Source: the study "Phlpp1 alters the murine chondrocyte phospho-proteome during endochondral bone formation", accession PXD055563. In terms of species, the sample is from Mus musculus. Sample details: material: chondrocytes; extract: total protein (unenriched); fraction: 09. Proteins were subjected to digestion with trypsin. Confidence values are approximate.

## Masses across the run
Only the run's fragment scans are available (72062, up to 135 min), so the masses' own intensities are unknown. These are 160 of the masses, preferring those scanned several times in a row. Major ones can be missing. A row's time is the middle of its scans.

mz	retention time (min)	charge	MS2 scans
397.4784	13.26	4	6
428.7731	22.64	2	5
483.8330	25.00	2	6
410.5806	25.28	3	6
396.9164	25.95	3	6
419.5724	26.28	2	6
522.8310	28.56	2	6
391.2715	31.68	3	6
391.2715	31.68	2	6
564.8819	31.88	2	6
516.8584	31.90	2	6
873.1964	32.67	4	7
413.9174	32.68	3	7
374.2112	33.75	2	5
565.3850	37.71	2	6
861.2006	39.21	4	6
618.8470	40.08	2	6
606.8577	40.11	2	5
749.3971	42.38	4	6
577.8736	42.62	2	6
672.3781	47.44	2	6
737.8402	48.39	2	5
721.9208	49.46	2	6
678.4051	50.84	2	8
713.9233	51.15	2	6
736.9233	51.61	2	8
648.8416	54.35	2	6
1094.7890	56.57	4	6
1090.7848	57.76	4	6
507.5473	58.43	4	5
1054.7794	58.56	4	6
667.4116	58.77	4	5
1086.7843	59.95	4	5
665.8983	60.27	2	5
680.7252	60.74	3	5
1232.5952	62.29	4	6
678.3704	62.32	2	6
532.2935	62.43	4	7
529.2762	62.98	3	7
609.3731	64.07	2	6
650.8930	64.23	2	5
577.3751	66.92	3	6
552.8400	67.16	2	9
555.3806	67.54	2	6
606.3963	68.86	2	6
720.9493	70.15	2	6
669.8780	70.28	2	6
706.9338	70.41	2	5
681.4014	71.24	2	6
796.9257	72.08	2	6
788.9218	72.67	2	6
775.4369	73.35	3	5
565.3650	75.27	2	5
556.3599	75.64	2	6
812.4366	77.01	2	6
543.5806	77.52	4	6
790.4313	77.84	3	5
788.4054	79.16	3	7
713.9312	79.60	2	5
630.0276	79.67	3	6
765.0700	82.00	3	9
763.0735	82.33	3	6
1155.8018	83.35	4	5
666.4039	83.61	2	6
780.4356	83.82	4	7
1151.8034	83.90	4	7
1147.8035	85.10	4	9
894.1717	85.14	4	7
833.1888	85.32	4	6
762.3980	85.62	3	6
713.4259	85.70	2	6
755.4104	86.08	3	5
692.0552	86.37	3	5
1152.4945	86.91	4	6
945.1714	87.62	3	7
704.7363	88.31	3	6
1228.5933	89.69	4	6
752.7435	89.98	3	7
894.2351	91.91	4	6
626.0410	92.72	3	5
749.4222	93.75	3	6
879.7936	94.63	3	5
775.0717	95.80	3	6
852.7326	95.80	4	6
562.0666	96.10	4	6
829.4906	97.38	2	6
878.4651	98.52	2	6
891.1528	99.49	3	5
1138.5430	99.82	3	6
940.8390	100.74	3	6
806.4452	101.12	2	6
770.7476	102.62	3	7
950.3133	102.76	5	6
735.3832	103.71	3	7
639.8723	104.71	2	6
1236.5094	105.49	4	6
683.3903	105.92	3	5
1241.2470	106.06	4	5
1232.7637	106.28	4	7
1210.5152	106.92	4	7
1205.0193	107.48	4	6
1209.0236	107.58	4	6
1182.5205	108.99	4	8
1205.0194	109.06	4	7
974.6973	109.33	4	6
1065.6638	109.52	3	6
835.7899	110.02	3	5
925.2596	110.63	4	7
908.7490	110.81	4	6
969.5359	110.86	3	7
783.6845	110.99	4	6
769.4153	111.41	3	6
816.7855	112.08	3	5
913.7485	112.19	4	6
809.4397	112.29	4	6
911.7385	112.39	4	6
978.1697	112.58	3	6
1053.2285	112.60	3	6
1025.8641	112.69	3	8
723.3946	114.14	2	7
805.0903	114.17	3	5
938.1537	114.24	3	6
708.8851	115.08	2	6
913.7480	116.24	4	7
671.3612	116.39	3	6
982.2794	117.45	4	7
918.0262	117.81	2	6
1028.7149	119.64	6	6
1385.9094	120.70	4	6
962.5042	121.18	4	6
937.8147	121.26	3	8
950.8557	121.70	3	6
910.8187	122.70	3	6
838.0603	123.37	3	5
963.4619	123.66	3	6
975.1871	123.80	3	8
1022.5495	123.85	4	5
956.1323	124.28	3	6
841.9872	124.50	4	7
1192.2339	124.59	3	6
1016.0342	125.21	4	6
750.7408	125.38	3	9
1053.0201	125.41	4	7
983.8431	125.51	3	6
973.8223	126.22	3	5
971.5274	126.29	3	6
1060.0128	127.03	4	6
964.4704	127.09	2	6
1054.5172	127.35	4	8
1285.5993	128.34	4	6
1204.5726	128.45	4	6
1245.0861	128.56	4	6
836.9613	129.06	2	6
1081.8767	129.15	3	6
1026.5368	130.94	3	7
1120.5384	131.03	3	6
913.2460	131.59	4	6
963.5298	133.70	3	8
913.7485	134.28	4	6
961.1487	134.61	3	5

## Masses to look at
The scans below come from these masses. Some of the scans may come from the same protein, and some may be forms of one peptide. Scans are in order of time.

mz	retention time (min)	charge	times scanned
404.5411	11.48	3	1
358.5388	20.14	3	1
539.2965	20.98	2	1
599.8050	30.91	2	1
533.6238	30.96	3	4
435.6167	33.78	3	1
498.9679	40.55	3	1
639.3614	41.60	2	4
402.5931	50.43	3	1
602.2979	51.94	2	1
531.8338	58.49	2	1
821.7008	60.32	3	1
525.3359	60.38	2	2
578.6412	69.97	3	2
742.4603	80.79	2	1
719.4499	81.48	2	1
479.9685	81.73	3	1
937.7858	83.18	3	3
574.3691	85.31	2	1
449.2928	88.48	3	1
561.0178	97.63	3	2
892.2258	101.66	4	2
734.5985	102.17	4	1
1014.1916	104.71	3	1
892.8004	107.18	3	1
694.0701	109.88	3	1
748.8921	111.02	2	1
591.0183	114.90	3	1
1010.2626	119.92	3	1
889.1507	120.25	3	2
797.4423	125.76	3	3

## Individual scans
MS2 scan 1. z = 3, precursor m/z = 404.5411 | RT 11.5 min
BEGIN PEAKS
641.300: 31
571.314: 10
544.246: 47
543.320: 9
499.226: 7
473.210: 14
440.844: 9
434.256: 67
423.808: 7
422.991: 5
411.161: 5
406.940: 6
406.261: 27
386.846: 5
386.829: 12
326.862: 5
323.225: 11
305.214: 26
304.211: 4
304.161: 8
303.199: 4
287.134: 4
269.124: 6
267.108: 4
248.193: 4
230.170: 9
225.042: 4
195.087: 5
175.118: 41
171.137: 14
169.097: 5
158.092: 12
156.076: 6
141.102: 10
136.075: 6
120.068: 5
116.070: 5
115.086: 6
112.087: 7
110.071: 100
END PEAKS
Ions assigned: nothing assigned
Match: unknown

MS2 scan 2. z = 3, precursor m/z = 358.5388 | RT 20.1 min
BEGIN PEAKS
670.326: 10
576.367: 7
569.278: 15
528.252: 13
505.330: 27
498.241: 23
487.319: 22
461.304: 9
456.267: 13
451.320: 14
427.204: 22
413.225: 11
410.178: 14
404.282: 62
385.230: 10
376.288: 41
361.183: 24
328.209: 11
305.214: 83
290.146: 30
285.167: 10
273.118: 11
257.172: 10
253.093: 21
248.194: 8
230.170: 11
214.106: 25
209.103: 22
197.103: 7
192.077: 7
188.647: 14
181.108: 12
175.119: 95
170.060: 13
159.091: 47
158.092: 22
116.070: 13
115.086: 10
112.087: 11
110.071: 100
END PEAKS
Ions assigned:
m/z 175.119: y1
m/z 290.146: y2
m/z 427.204: y3
m/z 214.106: y3++
m/z 498.241: y4
m/z 569.278: y5
m/z 670.326: y6
m/z 404.282: b1
m/z 505.330: b2
m/z 576.367: b3
m/z 158.092: y1-NH3
m/z 273.118: y2-NH3
m/z 410.178: y3-NH3
m/z 487.319: b2-H2O
m/z 376.288: a1
m/z 181.108: int. AH-CO
m/z 209.103: int. AH
m/z 253.093: int. HD
m/z 110.071: immonium H
m/z 112.087: immonium R-NH3
m/z 305.214: whole tag
Match: (tmtpro)-VTAAHDR, probability 0.99
From: IQ motif containing GTPase activating protein 3 (Iqgap3, F8VQ29)

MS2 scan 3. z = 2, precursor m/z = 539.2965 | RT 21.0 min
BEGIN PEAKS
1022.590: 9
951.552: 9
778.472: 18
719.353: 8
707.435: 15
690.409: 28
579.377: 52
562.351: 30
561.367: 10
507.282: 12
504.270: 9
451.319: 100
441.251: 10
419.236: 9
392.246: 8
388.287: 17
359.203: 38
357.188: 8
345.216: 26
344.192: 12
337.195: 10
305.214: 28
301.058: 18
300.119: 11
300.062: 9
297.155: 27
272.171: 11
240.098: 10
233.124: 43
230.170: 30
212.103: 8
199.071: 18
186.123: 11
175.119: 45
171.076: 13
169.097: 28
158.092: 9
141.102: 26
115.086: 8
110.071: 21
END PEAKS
Ions assigned:
m/z 451.319: y1
m/z 579.377: y2
m/z 707.435: y3
m/z 778.472: y4
m/z 300.119: b3
m/z 561.367: y2-H2O
m/z 562.351: y2-NH3
m/z 690.409: y3-NH3
m/z 297.155: int. PAQ
m/z 305.214: whole tag
Match: SDPAQQK(tmtpro), probability 0.98
From: AN1-type zinc finger protein 2B (Zfand2b, Q91X58)

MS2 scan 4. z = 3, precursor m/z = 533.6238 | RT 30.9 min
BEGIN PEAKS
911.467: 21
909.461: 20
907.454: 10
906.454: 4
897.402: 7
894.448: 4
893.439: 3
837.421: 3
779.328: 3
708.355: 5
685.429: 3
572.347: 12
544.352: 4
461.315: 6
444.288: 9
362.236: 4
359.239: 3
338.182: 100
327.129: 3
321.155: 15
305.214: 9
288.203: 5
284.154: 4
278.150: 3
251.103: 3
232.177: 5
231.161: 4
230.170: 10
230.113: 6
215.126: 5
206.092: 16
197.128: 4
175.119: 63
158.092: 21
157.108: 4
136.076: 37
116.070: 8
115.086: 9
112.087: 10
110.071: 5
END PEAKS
Ions assigned:
m/z 175.119: y1
m/z 338.182: y2
m/z 897.402: y7
m/z 461.315: b1
m/z 231.161: b1++
m/z 157.108: y1-H2O
m/z 158.092: y1-NH3
m/z 321.155: y2-NH3
m/z 779.328: y6-NH3
m/z 572.347: b2-NH3
m/z 685.429: b3-NH3
m/z 230.113: int. TQ
m/z 112.087: immonium R-NH3
m/z 136.076: immonium Y
m/z 305.214: whole tag
Match: (tmtpro)-RQITQNTDYR, probability 0.90
From: Golgi apparatus protein 1 (Glg1, Q61543)

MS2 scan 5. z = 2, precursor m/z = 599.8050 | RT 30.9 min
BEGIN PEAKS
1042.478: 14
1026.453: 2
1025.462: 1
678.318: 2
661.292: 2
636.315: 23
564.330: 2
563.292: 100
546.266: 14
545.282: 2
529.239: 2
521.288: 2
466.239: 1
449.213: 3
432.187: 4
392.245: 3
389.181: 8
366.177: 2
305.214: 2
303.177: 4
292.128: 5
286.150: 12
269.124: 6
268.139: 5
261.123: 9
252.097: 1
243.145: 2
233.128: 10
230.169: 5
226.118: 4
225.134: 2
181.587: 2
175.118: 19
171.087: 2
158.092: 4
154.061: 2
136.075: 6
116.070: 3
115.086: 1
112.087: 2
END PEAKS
Ions assigned:
m/z 175.118: y1
m/z 303.177: y2
m/z 466.239: y3
m/z 563.292: y4
m/z 678.318: y5
m/z 392.245: b1
m/z 521.288: b2
m/z 636.315: b3
m/z 158.092: y1-NH3
m/z 286.150: y2-NH3
m/z 449.213: y3-NH3
m/z 545.282: y4-H2O
m/z 546.266: y4-NH3
m/z 661.292: y5-NH3
m/z 233.128: int. PY-CO
m/z 261.123: int. PY
m/z 292.128: int. YQ
m/z 389.181: int. PYQ
m/z 112.087: immonium R-NH3
m/z 136.075: immonium Y
m/z 305.214: whole tag
Match: (tmtpro)-SEDPYQR, probability 0.99
From: Importin-4 (Ipo4, Q8VI75)

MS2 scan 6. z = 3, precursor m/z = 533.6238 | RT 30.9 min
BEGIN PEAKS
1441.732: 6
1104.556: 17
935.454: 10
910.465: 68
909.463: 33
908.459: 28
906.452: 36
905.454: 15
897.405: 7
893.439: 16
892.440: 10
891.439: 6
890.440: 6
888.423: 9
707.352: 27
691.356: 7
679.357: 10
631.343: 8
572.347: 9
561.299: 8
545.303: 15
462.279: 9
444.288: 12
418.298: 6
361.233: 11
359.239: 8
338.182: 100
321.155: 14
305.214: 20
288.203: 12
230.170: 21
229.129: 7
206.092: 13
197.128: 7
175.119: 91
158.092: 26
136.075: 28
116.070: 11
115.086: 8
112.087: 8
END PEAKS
The same precursor as scan 4 and at about the same time. Shared peaks include that scan's y1, y2 and y7.
Ions assigned:
m/z 175.119: y1
m/z 338.182: y2
m/z 897.405: y7
m/z 631.343: b8++
m/z 158.092: y1-NH3
m/z 321.155: y2-NH3
m/z 572.347: b2-NH3
m/z 112.087: immonium R-NH3
m/z 136.075: immonium Y
m/z 305.214: whole tag
Match: (tmtpro)-RQITQNTDYR, probability 0.90
From: Golgi apparatus protein 1 (Glg1, Q61543)

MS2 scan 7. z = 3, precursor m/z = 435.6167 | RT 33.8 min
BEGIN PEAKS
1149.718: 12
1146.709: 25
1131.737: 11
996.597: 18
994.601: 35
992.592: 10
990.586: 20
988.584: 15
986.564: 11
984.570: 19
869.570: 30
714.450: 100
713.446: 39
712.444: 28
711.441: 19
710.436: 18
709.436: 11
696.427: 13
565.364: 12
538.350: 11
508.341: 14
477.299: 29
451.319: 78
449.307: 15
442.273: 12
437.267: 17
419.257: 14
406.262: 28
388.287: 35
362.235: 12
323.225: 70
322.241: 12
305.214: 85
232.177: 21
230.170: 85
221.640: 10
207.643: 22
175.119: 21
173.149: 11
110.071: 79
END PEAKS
Ions assigned: nothing assigned
Match: none found

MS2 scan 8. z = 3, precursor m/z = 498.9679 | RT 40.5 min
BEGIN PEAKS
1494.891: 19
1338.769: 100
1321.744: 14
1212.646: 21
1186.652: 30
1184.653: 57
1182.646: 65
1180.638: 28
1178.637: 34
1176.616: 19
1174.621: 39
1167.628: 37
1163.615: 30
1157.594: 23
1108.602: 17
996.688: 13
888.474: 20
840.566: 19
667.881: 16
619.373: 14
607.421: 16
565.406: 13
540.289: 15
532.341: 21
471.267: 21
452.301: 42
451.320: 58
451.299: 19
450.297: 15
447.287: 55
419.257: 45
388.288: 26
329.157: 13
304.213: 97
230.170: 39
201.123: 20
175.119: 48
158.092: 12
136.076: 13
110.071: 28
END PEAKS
Ions assigned:
m/z 175.119: y1
m/z 607.421: y2
m/z 304.213: y2++
m/z 419.257: b1
m/z 532.341: b2
m/z 619.373: b3
m/z 888.474: b6
m/z 158.092: y1-NH3
m/z 1494.891: precursor
Match: (tmtpro)-NLSGPDK(tmtpro)R, probability 0.99
From: Vasorin (Vasn, Q9CZT5)

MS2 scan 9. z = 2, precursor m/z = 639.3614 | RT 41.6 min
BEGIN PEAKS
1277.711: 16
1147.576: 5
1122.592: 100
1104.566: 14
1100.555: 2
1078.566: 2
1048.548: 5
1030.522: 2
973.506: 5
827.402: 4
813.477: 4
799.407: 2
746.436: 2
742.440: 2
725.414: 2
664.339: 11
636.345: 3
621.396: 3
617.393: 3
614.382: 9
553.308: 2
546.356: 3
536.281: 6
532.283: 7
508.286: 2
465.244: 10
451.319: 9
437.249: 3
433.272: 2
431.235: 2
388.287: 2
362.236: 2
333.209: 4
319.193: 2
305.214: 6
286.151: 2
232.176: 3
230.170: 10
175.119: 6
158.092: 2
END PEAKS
Ions assigned:
m/z 175.119: y1
m/z 431.235: y5
m/z 532.283: y6
m/z 362.236: b1
m/z 433.272: b2
m/z 546.356: b3
m/z 617.393: b4
m/z 746.436: b5
m/z 158.092: y1-NH3
m/z 286.151: y3-NH3
m/z 1277.711: precursor
m/z 305.214: whole tag
Match: (tmtpro)-GALAETGAGAR, probability 0.90
From: Small ribosomal subunit protein uS5m (Mrps5, Q99N87)

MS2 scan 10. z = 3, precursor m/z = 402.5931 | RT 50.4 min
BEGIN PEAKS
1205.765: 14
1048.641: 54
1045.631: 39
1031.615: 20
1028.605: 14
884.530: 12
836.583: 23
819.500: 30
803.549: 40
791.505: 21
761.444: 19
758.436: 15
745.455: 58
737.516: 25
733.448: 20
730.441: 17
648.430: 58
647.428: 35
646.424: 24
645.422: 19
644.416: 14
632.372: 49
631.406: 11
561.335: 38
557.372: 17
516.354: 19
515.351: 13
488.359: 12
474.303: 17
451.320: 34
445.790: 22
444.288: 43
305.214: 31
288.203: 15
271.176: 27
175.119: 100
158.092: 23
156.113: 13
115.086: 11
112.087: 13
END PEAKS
Ions assigned:
m/z 175.119: y1
m/z 288.203: y2
m/z 474.303: y4
m/z 561.335: y5
m/z 632.372: y6
m/z 745.455: y7
m/z 819.500: b5
m/z 158.092: y1-NH3
m/z 271.176: y2-NH3
m/z 557.372: b2-NH3
m/z 791.505: a5
m/z 1205.765: precursor
m/z 112.087: immonium R-NH3
m/z 305.214: whole tag
Match: (tmtpro)-RLASSVLR, probability 0.99
From: Large ribosomal subunit protein eL19 (Rpl19, P84099)

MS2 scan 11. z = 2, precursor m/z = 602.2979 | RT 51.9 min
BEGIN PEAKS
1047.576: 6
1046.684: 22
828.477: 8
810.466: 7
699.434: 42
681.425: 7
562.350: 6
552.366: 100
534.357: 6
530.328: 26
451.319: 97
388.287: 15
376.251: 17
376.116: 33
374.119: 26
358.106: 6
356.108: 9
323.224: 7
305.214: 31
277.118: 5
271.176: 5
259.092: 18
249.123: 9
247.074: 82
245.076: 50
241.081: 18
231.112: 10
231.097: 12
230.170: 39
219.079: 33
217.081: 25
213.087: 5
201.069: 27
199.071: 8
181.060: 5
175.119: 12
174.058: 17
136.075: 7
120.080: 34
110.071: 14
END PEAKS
Ions assigned:
m/z 451.319: y1
m/z 552.366: y2
m/z 699.434: y3
m/z 828.477: y4
m/z 247.074: b2
m/z 376.116: b3
m/z 534.357: y2-H2O
m/z 681.425: y3-H2O
m/z 810.466: y4-H2O
m/z 358.106: b3-H2O
m/z 219.079: a2
m/z 217.081: int. DE-CO
m/z 231.097: int. EE-CO
m/z 231.112: int. FT-H2O
m/z 241.081: int. EE-H2O
m/z 245.076: int. DE
m/z 249.123: int. FT
m/z 259.092: int. EE
m/z 277.118: int. EF
m/z 356.108: int. DEE-H2O
m/z 374.119: int. DEE
m/z 120.080: immonium F
m/z 305.214: whole tag
Match: MDEEFTK(tmtpro), probability 0.99
From: Eukaryotic translation initiation factor 3 subunit C (Eif3c, Q8R1B4)

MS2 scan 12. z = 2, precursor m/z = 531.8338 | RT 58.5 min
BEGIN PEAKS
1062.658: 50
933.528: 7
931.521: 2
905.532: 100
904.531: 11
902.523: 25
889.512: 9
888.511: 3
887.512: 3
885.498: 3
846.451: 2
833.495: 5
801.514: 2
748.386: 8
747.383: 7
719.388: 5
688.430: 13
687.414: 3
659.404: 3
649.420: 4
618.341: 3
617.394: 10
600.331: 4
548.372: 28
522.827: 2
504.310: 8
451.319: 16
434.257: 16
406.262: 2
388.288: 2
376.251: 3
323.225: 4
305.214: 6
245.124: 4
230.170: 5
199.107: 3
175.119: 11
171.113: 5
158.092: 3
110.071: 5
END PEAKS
Ions assigned:
m/z 175.119: y1
m/z 687.414: y7
m/z 376.251: b1
m/z 617.394: b4
m/z 688.430: b5
m/z 801.514: b6
m/z 158.092: y1-NH3
m/z 245.124: y2-NH3
m/z 522.827: precursor-H2O++
m/z 1062.658: precursor
m/z 305.214: whole tag
Match: (tmtpro)-AGLAAISR, probability 0.85
From: AN1-type zinc finger protein 2B (Zfand2b, Q91X58)

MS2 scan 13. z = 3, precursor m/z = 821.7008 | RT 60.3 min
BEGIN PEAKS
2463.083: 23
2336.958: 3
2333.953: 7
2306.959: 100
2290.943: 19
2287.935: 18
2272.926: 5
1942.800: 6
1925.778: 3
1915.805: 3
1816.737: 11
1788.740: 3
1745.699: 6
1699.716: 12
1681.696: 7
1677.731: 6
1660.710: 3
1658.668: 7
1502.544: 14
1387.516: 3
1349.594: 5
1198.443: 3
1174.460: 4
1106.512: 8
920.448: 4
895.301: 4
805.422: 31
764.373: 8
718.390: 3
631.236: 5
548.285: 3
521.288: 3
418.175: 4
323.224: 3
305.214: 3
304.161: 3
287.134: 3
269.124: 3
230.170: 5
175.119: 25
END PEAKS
Ions assigned:
m/z 175.119: y1
m/z 304.161: y2
m/z 548.285: y4
m/z 718.390: y6
m/z 805.422: y7
m/z 920.448: y8
m/z 1106.512: y10
m/z 1349.594: y12
m/z 1699.716: y15
m/z 1942.800: y17
m/z 521.288: b2
m/z 764.373: b4
m/z 1658.668: b12
m/z 1745.699: b13
m/z 1816.737: b14
m/z 1915.805: b15
m/z 287.134: y2-NH3
m/z 418.175: y3-NH3
m/z 1681.696: y15-H2O
m/z 1925.778: y17-NH3
m/z 1788.740: a14
m/z 2463.083: precursor
m/z 305.214: whole tag
Match: (tmtpro)-SEQDQAENEGEDSAVLMER with a sodium ion in place of a proton (+21.982 Da) (unlocalised), probability 0.90
From: Eukaryotic translation initiation factor 3 subunit C (Eif3c, Q8R1B4)

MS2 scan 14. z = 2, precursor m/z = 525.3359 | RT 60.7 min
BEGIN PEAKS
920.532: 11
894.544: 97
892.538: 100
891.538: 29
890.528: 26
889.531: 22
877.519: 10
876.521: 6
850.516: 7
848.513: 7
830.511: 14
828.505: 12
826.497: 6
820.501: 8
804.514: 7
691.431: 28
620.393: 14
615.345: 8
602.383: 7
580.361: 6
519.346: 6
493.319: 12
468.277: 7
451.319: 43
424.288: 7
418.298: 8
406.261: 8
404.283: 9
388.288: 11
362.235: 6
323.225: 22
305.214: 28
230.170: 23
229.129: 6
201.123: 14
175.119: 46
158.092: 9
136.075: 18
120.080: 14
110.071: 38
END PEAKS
Ions assigned:
m/z 175.119: y1
m/z 406.261: b1
m/z 519.346: b2
m/z 620.393: b3
m/z 691.431: b4
m/z 804.514: b5
m/z 158.092: y1-NH3
m/z 229.129: y2-NH3
m/z 602.383: b3-H2O
m/z 305.214: whole tag
Match: (tmtpro)-TLTAIAR, probability 0.99
From: Importin-4 (Ipo4, Q8VI75)

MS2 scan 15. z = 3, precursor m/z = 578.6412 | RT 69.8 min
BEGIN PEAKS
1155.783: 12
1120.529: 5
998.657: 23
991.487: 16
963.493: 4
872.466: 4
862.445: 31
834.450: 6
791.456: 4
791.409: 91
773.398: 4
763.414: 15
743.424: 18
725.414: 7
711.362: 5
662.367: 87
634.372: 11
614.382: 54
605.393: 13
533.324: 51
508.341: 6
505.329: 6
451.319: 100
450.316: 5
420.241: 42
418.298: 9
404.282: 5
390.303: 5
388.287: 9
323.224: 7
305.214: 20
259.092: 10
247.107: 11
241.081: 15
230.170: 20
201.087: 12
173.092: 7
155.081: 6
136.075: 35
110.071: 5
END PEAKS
Ions assigned:
m/z 451.319: y1
m/z 614.382: y2
m/z 743.424: y3
m/z 872.466: y4
m/z 420.241: b1
m/z 533.324: b2
m/z 662.367: b3
m/z 791.409: b4
m/z 862.445: b5
m/z 991.487: b6
m/z 1120.529: b7
m/z 725.414: y3-H2O
m/z 773.398: b4-H2O
m/z 505.329: a2
m/z 634.372: a3
m/z 763.414: a4
m/z 834.450: a5
m/z 963.493: a6
m/z 173.092: int. EA-CO
m/z 201.087: int. EA
m/z 241.081: int. EE-H2O
m/z 259.092: int. EE
m/z 136.075: immonium Y
m/z 305.214: whole tag
Match: (tmtpro)-DLEEAEEYK(tmtpro), probability 0.99
From: Tubulin-specific chaperone A (Tbca, P48428)

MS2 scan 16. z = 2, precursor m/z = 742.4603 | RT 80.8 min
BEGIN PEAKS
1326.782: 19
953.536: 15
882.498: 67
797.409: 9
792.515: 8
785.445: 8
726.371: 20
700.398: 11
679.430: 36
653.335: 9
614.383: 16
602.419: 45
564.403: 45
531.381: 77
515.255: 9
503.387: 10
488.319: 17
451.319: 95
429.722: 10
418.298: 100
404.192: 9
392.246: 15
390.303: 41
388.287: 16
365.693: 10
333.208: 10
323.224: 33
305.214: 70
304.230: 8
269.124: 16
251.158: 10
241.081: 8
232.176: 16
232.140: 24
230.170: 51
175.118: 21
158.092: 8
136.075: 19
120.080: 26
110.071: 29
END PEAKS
Ions assigned:
m/z 451.319: y1
m/z 614.383: y2
m/z 785.445: y4
m/z 882.498: y5
m/z 953.536: y6
m/z 418.298: b1
m/z 531.381: b2
m/z 602.419: b3
m/z 390.303: a1
m/z 503.387: a2
m/z 269.124: int. PGN
m/z 136.075: immonium Y
m/z 305.214: whole tag
Match: (tmtpro)-LLAPGNYK(tmtpro), probability 0.99
From: Carboxypeptidase E (Cpe, Q00493)

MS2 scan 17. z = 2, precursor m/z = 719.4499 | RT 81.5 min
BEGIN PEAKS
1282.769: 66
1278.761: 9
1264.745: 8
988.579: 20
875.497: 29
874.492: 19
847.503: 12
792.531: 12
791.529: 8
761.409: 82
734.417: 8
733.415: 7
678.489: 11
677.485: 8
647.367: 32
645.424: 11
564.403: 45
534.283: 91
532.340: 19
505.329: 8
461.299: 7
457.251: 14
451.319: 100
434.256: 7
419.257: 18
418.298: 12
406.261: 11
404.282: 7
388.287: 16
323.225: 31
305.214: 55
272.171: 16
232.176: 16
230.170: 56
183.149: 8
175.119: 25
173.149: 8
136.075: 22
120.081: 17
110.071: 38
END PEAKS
Ions assigned:
m/z 451.319: y1
m/z 564.403: y2
m/z 677.485: y3
m/z 791.529: y4
m/z 419.257: b1
m/z 534.283: b2
m/z 647.367: b3
m/z 761.409: b4
m/z 874.492: b5
m/z 733.415: a4
m/z 305.214: whole tag
Match: (tmtpro)-NDINLLK(tmtpro), probability 0.99
From: Golgi apparatus protein 1 (Glg1, Q61543)

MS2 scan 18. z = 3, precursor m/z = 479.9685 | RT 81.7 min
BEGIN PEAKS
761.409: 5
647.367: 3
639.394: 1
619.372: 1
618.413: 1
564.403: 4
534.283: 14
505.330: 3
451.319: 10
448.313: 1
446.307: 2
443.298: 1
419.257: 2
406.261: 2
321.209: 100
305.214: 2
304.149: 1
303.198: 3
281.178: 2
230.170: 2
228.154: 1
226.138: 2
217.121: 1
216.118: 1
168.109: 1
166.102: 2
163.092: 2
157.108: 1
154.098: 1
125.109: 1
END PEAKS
Same neutral mass as scan 17, in a different charge state and at about the same time. Shared peaks include scan 17's b1, b2, b3, b4, y1 and y2.
Ions assigned:
m/z 451.319: y1
m/z 564.403: y2
m/z 419.257: b1
m/z 534.283: b2
m/z 647.367: b3
m/z 761.409: b4
m/z 619.372: a3
m/z 305.214: whole tag
Match: (tmtpro)-NDINLLK(tmtpro), probability 0.99
From: Golgi apparatus protein 1 (Glg1, Q61543)

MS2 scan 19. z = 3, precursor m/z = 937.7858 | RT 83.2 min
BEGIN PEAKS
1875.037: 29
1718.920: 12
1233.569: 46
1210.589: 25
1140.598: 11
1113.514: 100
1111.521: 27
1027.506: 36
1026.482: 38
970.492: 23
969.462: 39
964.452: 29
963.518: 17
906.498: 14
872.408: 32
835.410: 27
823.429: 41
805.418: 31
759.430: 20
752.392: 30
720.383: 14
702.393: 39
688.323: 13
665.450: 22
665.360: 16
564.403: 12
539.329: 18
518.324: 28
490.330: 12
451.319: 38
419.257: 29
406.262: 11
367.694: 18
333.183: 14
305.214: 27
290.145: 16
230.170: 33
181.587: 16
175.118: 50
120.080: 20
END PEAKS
Ions assigned:
m/z 175.118: y1
m/z 290.145: y2
m/z 688.323: y6
m/z 872.408: y8
m/z 969.462: y9
m/z 1026.482: y10
m/z 1113.514: y11
m/z 419.257: b1
m/z 518.324: b2
m/z 665.360: b3
m/z 752.392: b4
m/z 823.429: b5
m/z 970.492: b6
m/z 1140.598: b8
m/z 759.430: b5-CH4SO
m/z 805.418: b5-H2O
m/z 906.498: b6-CH4SO
m/z 963.518: b7-CH4SO
m/z 490.330: a2
m/z 120.080: immonium F
m/z 305.214: whole tag
Match: (tmtpro)-NVM(ox)SAFGLTDDQVSGPPSAPTEDR, probability 0.99
From: TFG protein (Tfg, Q9Z1A1)

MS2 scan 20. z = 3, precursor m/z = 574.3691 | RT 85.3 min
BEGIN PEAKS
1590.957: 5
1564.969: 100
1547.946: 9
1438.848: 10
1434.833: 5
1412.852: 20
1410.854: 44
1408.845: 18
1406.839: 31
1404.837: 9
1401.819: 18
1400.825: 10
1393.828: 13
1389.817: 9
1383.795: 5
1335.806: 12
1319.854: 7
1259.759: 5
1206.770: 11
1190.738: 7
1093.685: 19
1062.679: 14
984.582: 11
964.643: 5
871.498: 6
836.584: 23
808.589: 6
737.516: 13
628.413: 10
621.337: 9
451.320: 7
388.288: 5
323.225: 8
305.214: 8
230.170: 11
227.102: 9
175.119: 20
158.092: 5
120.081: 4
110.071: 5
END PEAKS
Ions assigned:
m/z 175.119: y1
m/z 628.413: y5
m/z 871.498: y7
m/z 984.582: y8
m/z 737.516: b1
m/z 964.643: b3
m/z 1093.685: b4
m/z 1206.770: b5
m/z 1319.854: b6
m/z 158.092: y1-NH3
m/z 305.214: whole tag
Match: (tmtpro)-K(tmtpro)LNEILQVR, probability 0.99
From: Eukaryotic translation initiation factor 3 subunit C (Eif3c, Q8R1B4)

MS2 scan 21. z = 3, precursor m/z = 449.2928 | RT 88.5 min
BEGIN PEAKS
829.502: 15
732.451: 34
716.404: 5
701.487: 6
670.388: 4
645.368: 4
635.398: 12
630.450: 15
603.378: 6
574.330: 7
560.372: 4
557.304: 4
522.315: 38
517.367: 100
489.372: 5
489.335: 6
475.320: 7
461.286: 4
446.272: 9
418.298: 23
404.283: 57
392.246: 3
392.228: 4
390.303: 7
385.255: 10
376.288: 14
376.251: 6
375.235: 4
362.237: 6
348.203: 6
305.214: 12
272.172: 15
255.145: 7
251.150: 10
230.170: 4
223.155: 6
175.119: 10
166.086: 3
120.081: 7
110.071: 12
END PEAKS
Ions assigned:
m/z 175.119: y1
m/z 272.172: y2
m/z 385.255: y3
m/z 522.315: y4
m/z 635.398: y5
m/z 732.451: y6
m/z 829.502: y7
m/z 404.283: b1
m/z 517.367: b2
m/z 255.145: y2-NH3
m/z 376.288: a1
m/z 489.372: a2
m/z 223.155: int. LH-CO
m/z 251.150: int. LH
m/z 348.203: int. PLH
m/z 461.286: int. PLHL
m/z 110.071: immonium H
m/z 305.214: whole tag
Match: (tmtpro)-VLPPLHLPR, probability 0.99
From: Vasorin (Vasn, Q9CZT5)

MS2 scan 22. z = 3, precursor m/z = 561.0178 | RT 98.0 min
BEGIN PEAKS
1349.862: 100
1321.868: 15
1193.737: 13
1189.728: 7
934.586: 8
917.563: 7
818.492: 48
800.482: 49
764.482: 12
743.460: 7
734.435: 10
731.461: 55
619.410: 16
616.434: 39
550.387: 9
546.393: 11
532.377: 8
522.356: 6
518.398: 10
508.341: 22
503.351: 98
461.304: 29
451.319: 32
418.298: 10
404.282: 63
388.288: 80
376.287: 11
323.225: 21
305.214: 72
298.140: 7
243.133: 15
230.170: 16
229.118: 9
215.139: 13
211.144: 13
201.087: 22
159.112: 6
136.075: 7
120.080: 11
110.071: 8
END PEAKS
Ions assigned:
m/z 764.482: y4
m/z 404.282: b1
m/z 503.351: b2
m/z 616.434: b3
m/z 731.461: b4
m/z 818.492: b5
m/z 917.563: b6
m/z 1349.862: b7
m/z 201.087: y2-H2O
m/z 800.482: b5-H2O
m/z 376.287: a1
m/z 1321.868: a7
m/z 215.139: int. LE-CO
m/z 229.118: int. LD
m/z 243.133: int. LE
m/z 518.398: int. K(tmtpro)L-CO
m/z 532.377: int. VK(tmtpro)
m/z 546.393: int. K(tmtpro)L
m/z 619.410: int. SVK(tmtpro)
m/z 734.435: int. DSVK(tmtpro)
m/z 305.214: whole tag
Match: (tmtpro)-VVLDSVK(tmtpro)LEA, probability 0.99
From: Tubulin-specific chaperone A (Tbca, P48428)

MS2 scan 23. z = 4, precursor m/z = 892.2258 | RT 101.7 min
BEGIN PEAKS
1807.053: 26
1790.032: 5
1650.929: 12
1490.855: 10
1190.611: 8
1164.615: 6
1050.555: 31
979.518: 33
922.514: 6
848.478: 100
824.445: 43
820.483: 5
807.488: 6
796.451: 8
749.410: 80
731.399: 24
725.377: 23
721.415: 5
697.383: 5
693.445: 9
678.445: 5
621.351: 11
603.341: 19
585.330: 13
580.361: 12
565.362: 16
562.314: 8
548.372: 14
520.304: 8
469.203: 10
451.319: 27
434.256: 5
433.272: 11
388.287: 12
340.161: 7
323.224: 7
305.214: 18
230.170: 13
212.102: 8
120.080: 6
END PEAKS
Ions assigned:
m/z 451.319: y1
m/z 565.362: y2
m/z 678.445: y3
m/z 807.488: y4
m/z 922.514: y5
m/z 1164.615: y7
m/z 1807.053: y10
m/z 433.272: b1
m/z 520.304: b2
m/z 621.351: b3
m/z 749.410: b4
m/z 848.478: b5
m/z 979.518: b6
m/z 1050.555: b7
m/z 1790.032: y10-NH3
m/z 603.341: b3-H2O
m/z 731.399: b4-H2O
m/z 1190.611: b9-H2O
m/z 721.415: a4
m/z 820.483: a5
m/z 120.080: immonium F
m/z 305.214: whole tag
Match: (tmtpro)-QSTQVMAASMSAFDPLK(tmtpro)NQDEINK(tmtpro), probability 0.99
From: TFG protein (Tfg, Q9Z1A1)

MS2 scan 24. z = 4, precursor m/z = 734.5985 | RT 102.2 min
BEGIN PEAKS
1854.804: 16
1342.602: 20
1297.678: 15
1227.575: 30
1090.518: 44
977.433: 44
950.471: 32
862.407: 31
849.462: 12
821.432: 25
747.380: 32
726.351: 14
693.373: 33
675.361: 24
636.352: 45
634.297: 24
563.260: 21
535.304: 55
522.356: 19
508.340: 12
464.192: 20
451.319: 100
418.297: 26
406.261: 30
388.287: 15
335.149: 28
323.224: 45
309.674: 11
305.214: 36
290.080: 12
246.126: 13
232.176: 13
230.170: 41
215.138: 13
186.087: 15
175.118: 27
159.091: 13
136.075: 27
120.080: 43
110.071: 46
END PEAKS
Ions assigned:
m/z 175.118: y1
m/z 335.149: y2
m/z 464.192: y3
m/z 563.260: y4
m/z 634.297: y5
m/z 747.380: y6
m/z 862.407: y7
m/z 977.433: y8
m/z 1090.518: y9
m/z 1227.575: y10
m/z 1342.602: y11
m/z 406.261: b1
m/z 535.304: b2
m/z 636.352: b3
m/z 693.373: b4
m/z 821.432: b5
m/z 950.471: b6
m/z 1854.804: y15-H2O
m/z 675.361: b4-H2O
m/z 186.087: int. GQ
m/z 290.080: int. EC(cam)
m/z 110.071: immonium H
m/z 305.214: whole tag
Match: (tmtpro)-TETGQELEC(cam)LQDHLDDLAVEC(cam)R, probability 0.99
From: Golgi apparatus protein 1 (Glg1, Q61543)

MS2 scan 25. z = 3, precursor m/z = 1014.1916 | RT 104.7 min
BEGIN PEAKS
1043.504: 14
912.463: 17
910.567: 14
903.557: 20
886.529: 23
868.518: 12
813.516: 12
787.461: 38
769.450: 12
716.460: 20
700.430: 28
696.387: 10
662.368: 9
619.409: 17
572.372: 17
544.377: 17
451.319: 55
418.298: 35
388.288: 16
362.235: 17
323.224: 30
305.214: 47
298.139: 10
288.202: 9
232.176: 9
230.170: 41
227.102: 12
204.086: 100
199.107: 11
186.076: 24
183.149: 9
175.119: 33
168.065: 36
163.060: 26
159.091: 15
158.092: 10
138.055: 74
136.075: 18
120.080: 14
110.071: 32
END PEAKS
Ions assigned:
m/z 451.319: y1
m/z 619.409: y3
m/z 716.460: y4
m/z 813.516: y5
m/z 910.567: y6
m/z 696.387: b3
m/z 912.463: b5
m/z 1043.504: b6
m/z 136.075: immonium Y
m/z 159.091: immonium W
m/z 305.214: whole tag
Match: (tmtpro)-EVYTDMWVEPEAAAYAPPPPAK(tmtpro), probability 0.90
From: DNA (cytosine-5)-methyltransferase 3A (Dnmt3a, O88508)

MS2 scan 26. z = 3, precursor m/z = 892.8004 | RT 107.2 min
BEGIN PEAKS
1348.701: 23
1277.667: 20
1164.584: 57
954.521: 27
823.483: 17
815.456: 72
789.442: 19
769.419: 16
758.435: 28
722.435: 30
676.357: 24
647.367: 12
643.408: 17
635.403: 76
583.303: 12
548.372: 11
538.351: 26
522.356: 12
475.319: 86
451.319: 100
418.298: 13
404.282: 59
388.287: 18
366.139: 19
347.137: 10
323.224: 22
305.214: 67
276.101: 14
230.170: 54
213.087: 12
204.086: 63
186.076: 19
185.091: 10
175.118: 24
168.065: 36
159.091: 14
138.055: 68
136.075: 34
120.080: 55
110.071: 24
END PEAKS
Ions assigned:
m/z 451.319: y1
m/z 538.351: y2
m/z 635.403: y3
m/z 722.435: y4
m/z 823.483: y5
m/z 954.521: y6
m/z 404.282: b1
m/z 475.319: b2
m/z 643.408: b4
m/z 758.435: b5
m/z 815.456: b6
m/z 1164.584: b9
m/z 1277.667: b10
m/z 1348.701: b11
m/z 185.091: int. SP
m/z 276.101: int. M(ox)Q
m/z 347.137: int. AM(ox)Q
m/z 120.080: immonium F
m/z 305.214: whole tag
Match: (tmtpro)-VAPADGFSDLAM(ox)QVMTSPSK(tmtpro), probability 0.95 / (tmtpro)-VAPADGFSDLAMQVM(ox)TSPSK(tmtpro), probability 0.05
From: Golgi apparatus protein 1 (Glg1, Q61543)

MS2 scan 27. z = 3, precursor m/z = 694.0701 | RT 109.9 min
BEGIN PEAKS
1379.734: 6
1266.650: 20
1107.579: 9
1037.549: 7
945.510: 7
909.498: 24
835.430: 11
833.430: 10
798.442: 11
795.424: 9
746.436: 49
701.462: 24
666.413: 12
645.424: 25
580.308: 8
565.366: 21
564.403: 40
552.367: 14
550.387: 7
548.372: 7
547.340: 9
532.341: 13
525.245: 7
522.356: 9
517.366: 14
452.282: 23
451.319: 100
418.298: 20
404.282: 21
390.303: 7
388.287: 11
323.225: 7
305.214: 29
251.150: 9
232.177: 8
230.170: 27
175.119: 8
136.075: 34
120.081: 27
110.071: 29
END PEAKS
Ions assigned:
m/z 451.319: y1
m/z 564.403: y2
m/z 701.462: y3
m/z 404.282: b1
m/z 517.366: b2
m/z 746.436: b4
m/z 909.498: b5
m/z 1266.650: b8
m/z 1379.734: b9
m/z 251.150: int. LH
m/z 110.071: immonium H
m/z 136.075: immonium Y
m/z 305.214: whole tag
Match: (tmtpro)-VLNDYLEDLHLK(tmtpro), probability 0.99
From: IQ motif containing GTPase activating protein 3 (Iqgap3, F8VQ29)

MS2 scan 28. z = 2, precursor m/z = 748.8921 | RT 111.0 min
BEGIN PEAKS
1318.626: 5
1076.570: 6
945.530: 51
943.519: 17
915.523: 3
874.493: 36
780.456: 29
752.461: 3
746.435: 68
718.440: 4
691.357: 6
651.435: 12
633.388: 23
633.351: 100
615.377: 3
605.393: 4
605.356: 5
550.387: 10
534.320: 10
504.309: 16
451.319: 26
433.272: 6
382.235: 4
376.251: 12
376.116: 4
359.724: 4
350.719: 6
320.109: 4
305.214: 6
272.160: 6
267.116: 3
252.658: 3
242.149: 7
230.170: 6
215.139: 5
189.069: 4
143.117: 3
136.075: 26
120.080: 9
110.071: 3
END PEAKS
Ions assigned:
m/z 376.251: b1
m/z 504.309: b2
m/z 633.351: b3
m/z 746.435: b4
m/z 874.493: b5
m/z 945.530: b6
m/z 1076.570: b7
m/z 215.139: y2-H2O
m/z 272.160: y3-H2O
m/z 605.356: a3
m/z 718.440: a4
m/z 189.069: int. MG
m/z 242.149: int. LQ
m/z 320.109: int. MMG
m/z 305.214: whole tag
Match: (tmtpro)-AQELQAMMGLT, probability 0.99
From: Importin-4 (Ipo4, Q8VI75)
Looks chimeric with: (tmtpro)-QTVFYMEDYLTVK(tmtpro) (3+), giving y1 451.319, b2 534.320, y2 550.387, b3 633.388, y3 651.435, b4 780.456, b5 943.519, b8 1318.626

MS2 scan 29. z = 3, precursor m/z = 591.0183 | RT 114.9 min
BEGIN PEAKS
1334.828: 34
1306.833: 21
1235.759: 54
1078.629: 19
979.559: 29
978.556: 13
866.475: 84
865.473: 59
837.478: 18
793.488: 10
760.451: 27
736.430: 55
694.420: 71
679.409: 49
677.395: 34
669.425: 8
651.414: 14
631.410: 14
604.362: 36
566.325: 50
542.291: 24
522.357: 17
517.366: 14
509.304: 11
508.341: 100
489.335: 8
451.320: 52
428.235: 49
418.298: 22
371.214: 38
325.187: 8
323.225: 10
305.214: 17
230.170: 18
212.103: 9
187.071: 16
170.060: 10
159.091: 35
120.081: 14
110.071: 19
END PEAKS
Ions assigned:
m/z 451.320: y1
m/z 508.341: y2
m/z 694.420: y3
m/z 793.488: y4
m/z 509.304: b2
m/z 566.325: b3
m/z 679.409: b4
m/z 736.430: b5
m/z 865.473: b6
m/z 978.556: b7
m/z 677.395: y3-NH3
m/z 651.414: a4
m/z 837.478: a6
m/z 187.071: int. GE
m/z 120.081: immonium F
m/z 159.091: immonium W
m/z 305.214: whole tag
Match: (tmtpro)-GFGIGELVWGK(tmtpro), probability 0.99
From: DNA (cytosine-5)-methyltransferase 3A (Dnmt3a, O88508)

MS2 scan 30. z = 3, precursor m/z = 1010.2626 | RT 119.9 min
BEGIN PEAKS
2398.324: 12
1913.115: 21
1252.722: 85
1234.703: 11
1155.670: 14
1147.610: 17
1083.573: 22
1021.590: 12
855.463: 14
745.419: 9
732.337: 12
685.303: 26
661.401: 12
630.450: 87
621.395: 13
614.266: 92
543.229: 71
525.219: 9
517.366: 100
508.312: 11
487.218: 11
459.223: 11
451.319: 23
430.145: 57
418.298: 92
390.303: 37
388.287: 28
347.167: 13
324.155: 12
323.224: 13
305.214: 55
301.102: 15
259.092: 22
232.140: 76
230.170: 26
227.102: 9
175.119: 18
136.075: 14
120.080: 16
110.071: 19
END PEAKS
Ions assigned:
m/z 175.119: y1
m/z 232.140: y2
m/z 347.167: y3
m/z 745.419: y7
m/z 1155.670: y11
m/z 1252.722: y12
m/z 1913.115: y15
m/z 418.298: b1
m/z 517.366: b2
m/z 630.450: b3
m/z 1234.703: y12-H2O
m/z 390.303: a1
m/z 227.102: int. PE
m/z 324.155: int. PPE
m/z 487.218: int. PPEY
m/z 508.312: int. PPSII
m/z 621.395: int. PPSIIL
m/z 661.401: int. PMK(tmtpro)
m/z 136.075: immonium Y
m/z 305.214: whole tag
Match: (tmtpro)-IVLPPEYPMK(tmtpro)PPSIILLTAN(deam)GR, probability 0.90
From: Ubiquitin-conjugating enzyme E2 J1 (Ube2j1, Q9JJZ4)

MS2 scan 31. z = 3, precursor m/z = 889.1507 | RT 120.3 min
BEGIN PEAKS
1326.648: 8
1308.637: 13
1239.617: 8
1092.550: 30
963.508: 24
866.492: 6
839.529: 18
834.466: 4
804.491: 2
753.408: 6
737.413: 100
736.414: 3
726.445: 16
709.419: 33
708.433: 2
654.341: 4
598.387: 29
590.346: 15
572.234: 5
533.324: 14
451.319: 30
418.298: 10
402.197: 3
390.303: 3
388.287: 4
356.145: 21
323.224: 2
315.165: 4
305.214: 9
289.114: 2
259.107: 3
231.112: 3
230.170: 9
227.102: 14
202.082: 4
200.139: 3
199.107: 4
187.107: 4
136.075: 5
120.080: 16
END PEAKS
Ions assigned:
m/z 451.319: y1
m/z 598.387: y2
m/z 726.445: y3
m/z 839.529: y4
m/z 418.298: b1
m/z 533.324: b2
m/z 590.346: b3
m/z 737.413: b4
m/z 834.466: b5
m/z 963.508: b6
m/z 1092.550: b7
m/z 1239.617: b8
m/z 1326.648: b9
m/z 708.433: y3-H2O
m/z 709.419: y3-NH3
m/z 1308.637: b9-H2O
m/z 390.303: a1
m/z 187.107: int. SV
m/z 199.107: int. PE-CO
m/z 202.082: int. SN
m/z 227.102: int. PE
m/z 289.114: int. SSN
m/z 315.165: int. SNI
m/z 356.145: int. PEE
m/z 402.197: int. SSNI
m/z 120.080: immonium F
m/z 305.214: whole tag
Match: (tmtpro)-LDGFPEEFSVSSNIIQFK(tmtpro), probability 0.99
From: BTB/POZ domain-containing protein KCTD4 (Kctd4, Q9D7X1)

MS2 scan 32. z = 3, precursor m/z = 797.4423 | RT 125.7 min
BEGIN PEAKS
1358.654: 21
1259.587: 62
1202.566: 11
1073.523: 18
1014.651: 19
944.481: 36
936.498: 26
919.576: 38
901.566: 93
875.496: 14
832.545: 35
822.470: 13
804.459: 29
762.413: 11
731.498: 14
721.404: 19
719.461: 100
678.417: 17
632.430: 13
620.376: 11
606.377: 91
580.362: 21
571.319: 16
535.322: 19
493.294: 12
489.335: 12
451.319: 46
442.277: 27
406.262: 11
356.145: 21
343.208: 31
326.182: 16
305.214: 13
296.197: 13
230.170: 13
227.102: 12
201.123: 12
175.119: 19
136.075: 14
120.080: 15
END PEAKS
Ions assigned:
m/z 175.119: y1
m/z 343.208: y3
m/z 442.277: y4
m/z 571.319: y5
m/z 944.481: y8
m/z 1073.523: y9
m/z 1202.566: y10
m/z 1259.587: y11
m/z 1358.654: y12
m/z 406.262: b1
m/z 493.294: b2
m/z 606.377: b3
m/z 719.461: b4
m/z 832.545: b5
m/z 919.576: b6
m/z 326.182: y3-NH3
m/z 901.566: b6-H2O
m/z 1014.651: b7-H2O
m/z 201.123: int. SL
m/z 227.102: int. PE
m/z 356.145: int. PEE
m/z 120.080: immonium F
m/z 305.214: whole tag
Match: (tmtpro)-TSLILSLVGEEFPEEVPAR, probability 0.99
From: Mitochondrial Rho GTPase 2 (Rhot2, Q8JZN7)
Looks chimeric with: (tmtpro)-ALMTTVC(cam)YSAIIFETPLR (3+), giving b2 489.335, b3 620.376, y6 762.413, b5 822.470, y7 875.496

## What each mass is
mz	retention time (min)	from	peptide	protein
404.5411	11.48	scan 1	not assigned	-
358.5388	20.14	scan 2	(tmtpro)-VTAAHDR	Iqgap3
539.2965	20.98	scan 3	SDPAQQK(tmtpro)	Zfand2b
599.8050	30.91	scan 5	(tmtpro)-SEDPYQR	Ipo4
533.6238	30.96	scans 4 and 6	(tmtpro)-RQITQNTDYR	Glg1
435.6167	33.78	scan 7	not assigned	-
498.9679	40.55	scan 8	(tmtpro)-NLSGPDK(tmtpro)R	Vasn
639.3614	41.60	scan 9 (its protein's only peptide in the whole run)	(tmtpro)-GALAETGAGAR	Mrps5 (rests on one peptide)
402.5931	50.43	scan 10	(tmtpro)-RLASSVLR	Rpl19
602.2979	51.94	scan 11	MDEEFTK(tmtpro)	Eif3c
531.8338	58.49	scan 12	(tmtpro)-AGLAAISR	Zfand2b
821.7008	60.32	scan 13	(tmtpro)-SEQDQAENEGEDSAVLMER with a sodium ion in place of a proton (+21.982 Da) (unlocalised)	Eif3c
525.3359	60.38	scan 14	(tmtpro)-TLTAIAR	Ipo4
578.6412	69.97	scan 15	(tmtpro)-DLEEAEEYK(tmtpro)	Tbca
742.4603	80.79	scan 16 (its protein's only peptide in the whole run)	(tmtpro)-LLAPGNYK(tmtpro)	Cpe (rests on one peptide)
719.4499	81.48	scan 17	(tmtpro)-NDINLLK(tmtpro)	Glg1
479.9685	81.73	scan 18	(tmtpro)-NDINLLK(tmtpro)	Glg1
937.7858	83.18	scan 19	(tmtpro)-NVM(ox)SAFGLTDDQVSGPPSAPTEDR	Tfg
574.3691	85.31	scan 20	(tmtpro)-K(tmtpro)LNEILQVR	Eif3c
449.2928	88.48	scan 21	(tmtpro)-VLPPLHLPR	Vasn
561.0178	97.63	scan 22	(tmtpro)-VVLDSVK(tmtpro)LEA	Tbca
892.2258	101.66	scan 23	(tmtpro)-QSTQVMAASMSAFDPLK(tmtpro)NQDEINK(tmtpro)	Tfg
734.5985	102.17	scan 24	(tmtpro)-TETGQELEC(cam)LQDHLDDLAVEC(cam)R	Glg1
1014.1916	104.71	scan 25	(tmtpro)-EVYTDMWVEPEAAAYAPPPPAK(tmtpro)	Dnmt3a
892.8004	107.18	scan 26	(tmtpro)-VAPADGFSDLAM(ox)QVMTSPSK(tmtpro) (site uncertain)	Glg1
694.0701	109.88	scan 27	(tmtpro)-VLNDYLEDLHLK(tmtpro)	Iqgap3
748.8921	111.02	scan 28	(tmtpro)-AQELQAMMGLT	Ipo4
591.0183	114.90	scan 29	(tmtpro)-GFGIGELVWGK(tmtpro)	Dnmt3a
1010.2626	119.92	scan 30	(tmtpro)-IVLPPEYPMK(tmtpro)PPSIILLTAN(deam)GR	Ube2j1
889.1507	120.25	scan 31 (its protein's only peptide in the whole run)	(tmtpro)-LDGFPEEFSVSSNIIQFK(tmtpro)	Kctd4 (rests on one peptide)
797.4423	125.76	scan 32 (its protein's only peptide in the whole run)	(tmtpro)-TSLILSLVGEEFPEEVPAR	Rhot2 (rests on one peptide)

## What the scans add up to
- Scans 2 and 27: 2 peptides of IQ motif containing GTPase activating protein 3 (Iqgap3, F8VQ29). These scans cover residues 718-724 and 1235-1246 of its 1632 residues.
- Scans 3 and 12: 2 peptides of AN1-type zinc finger protein 2B (Zfand2b, Q91X58). These scans cover residues 86-92 and 144-151 of its 257 residues.
- Scans 4, 6, 17, 18, 24 and 26: 4 peptides of Golgi apparatus protein 1 (Glg1, Q61543). These scans cover residues 239-245, 647-668, 920-929 and 1121-1140 of its 1175 residues.
- Scans 5, 14 and 28: 3 peptides of Importin-4 (Ipo4, Q8VI75). These scans cover residues 183-189, 363-369 and 1072-1082 of its 1082 residues.
- Scans 8 and 21: 2 peptides of Vasorin (Vasn, Q9CZT5). These scans cover residues 163-171 and 501-508 of its 673 residues.
- Scans 11, 13 and 20: 3 peptides of Eukaryotic translation initiation factor 3 subunit C (Eif3c, Q8R1B4). These scans cover residues 330-338, 449-455 and 530-548 of its 911 residues.
- Scans 15 and 22: 2 peptides of Tubulin-specific chaperone A (Tbca, P48428). These scans cover residues 87-95 and 99-108 of its 108 residues.
- Scans 19 and 23: 2 peptides of TFG protein (Tfg, Q9Z1A1). These scans cover residues 157-204 of its 397 residues.
- Scans 25 and 29: 2 peptides of DNA (cytosine-5)-methyltransferase 3A (Dnmt3a, O88508). These scans cover residues 285-295 and 430-451 of its 908 residues.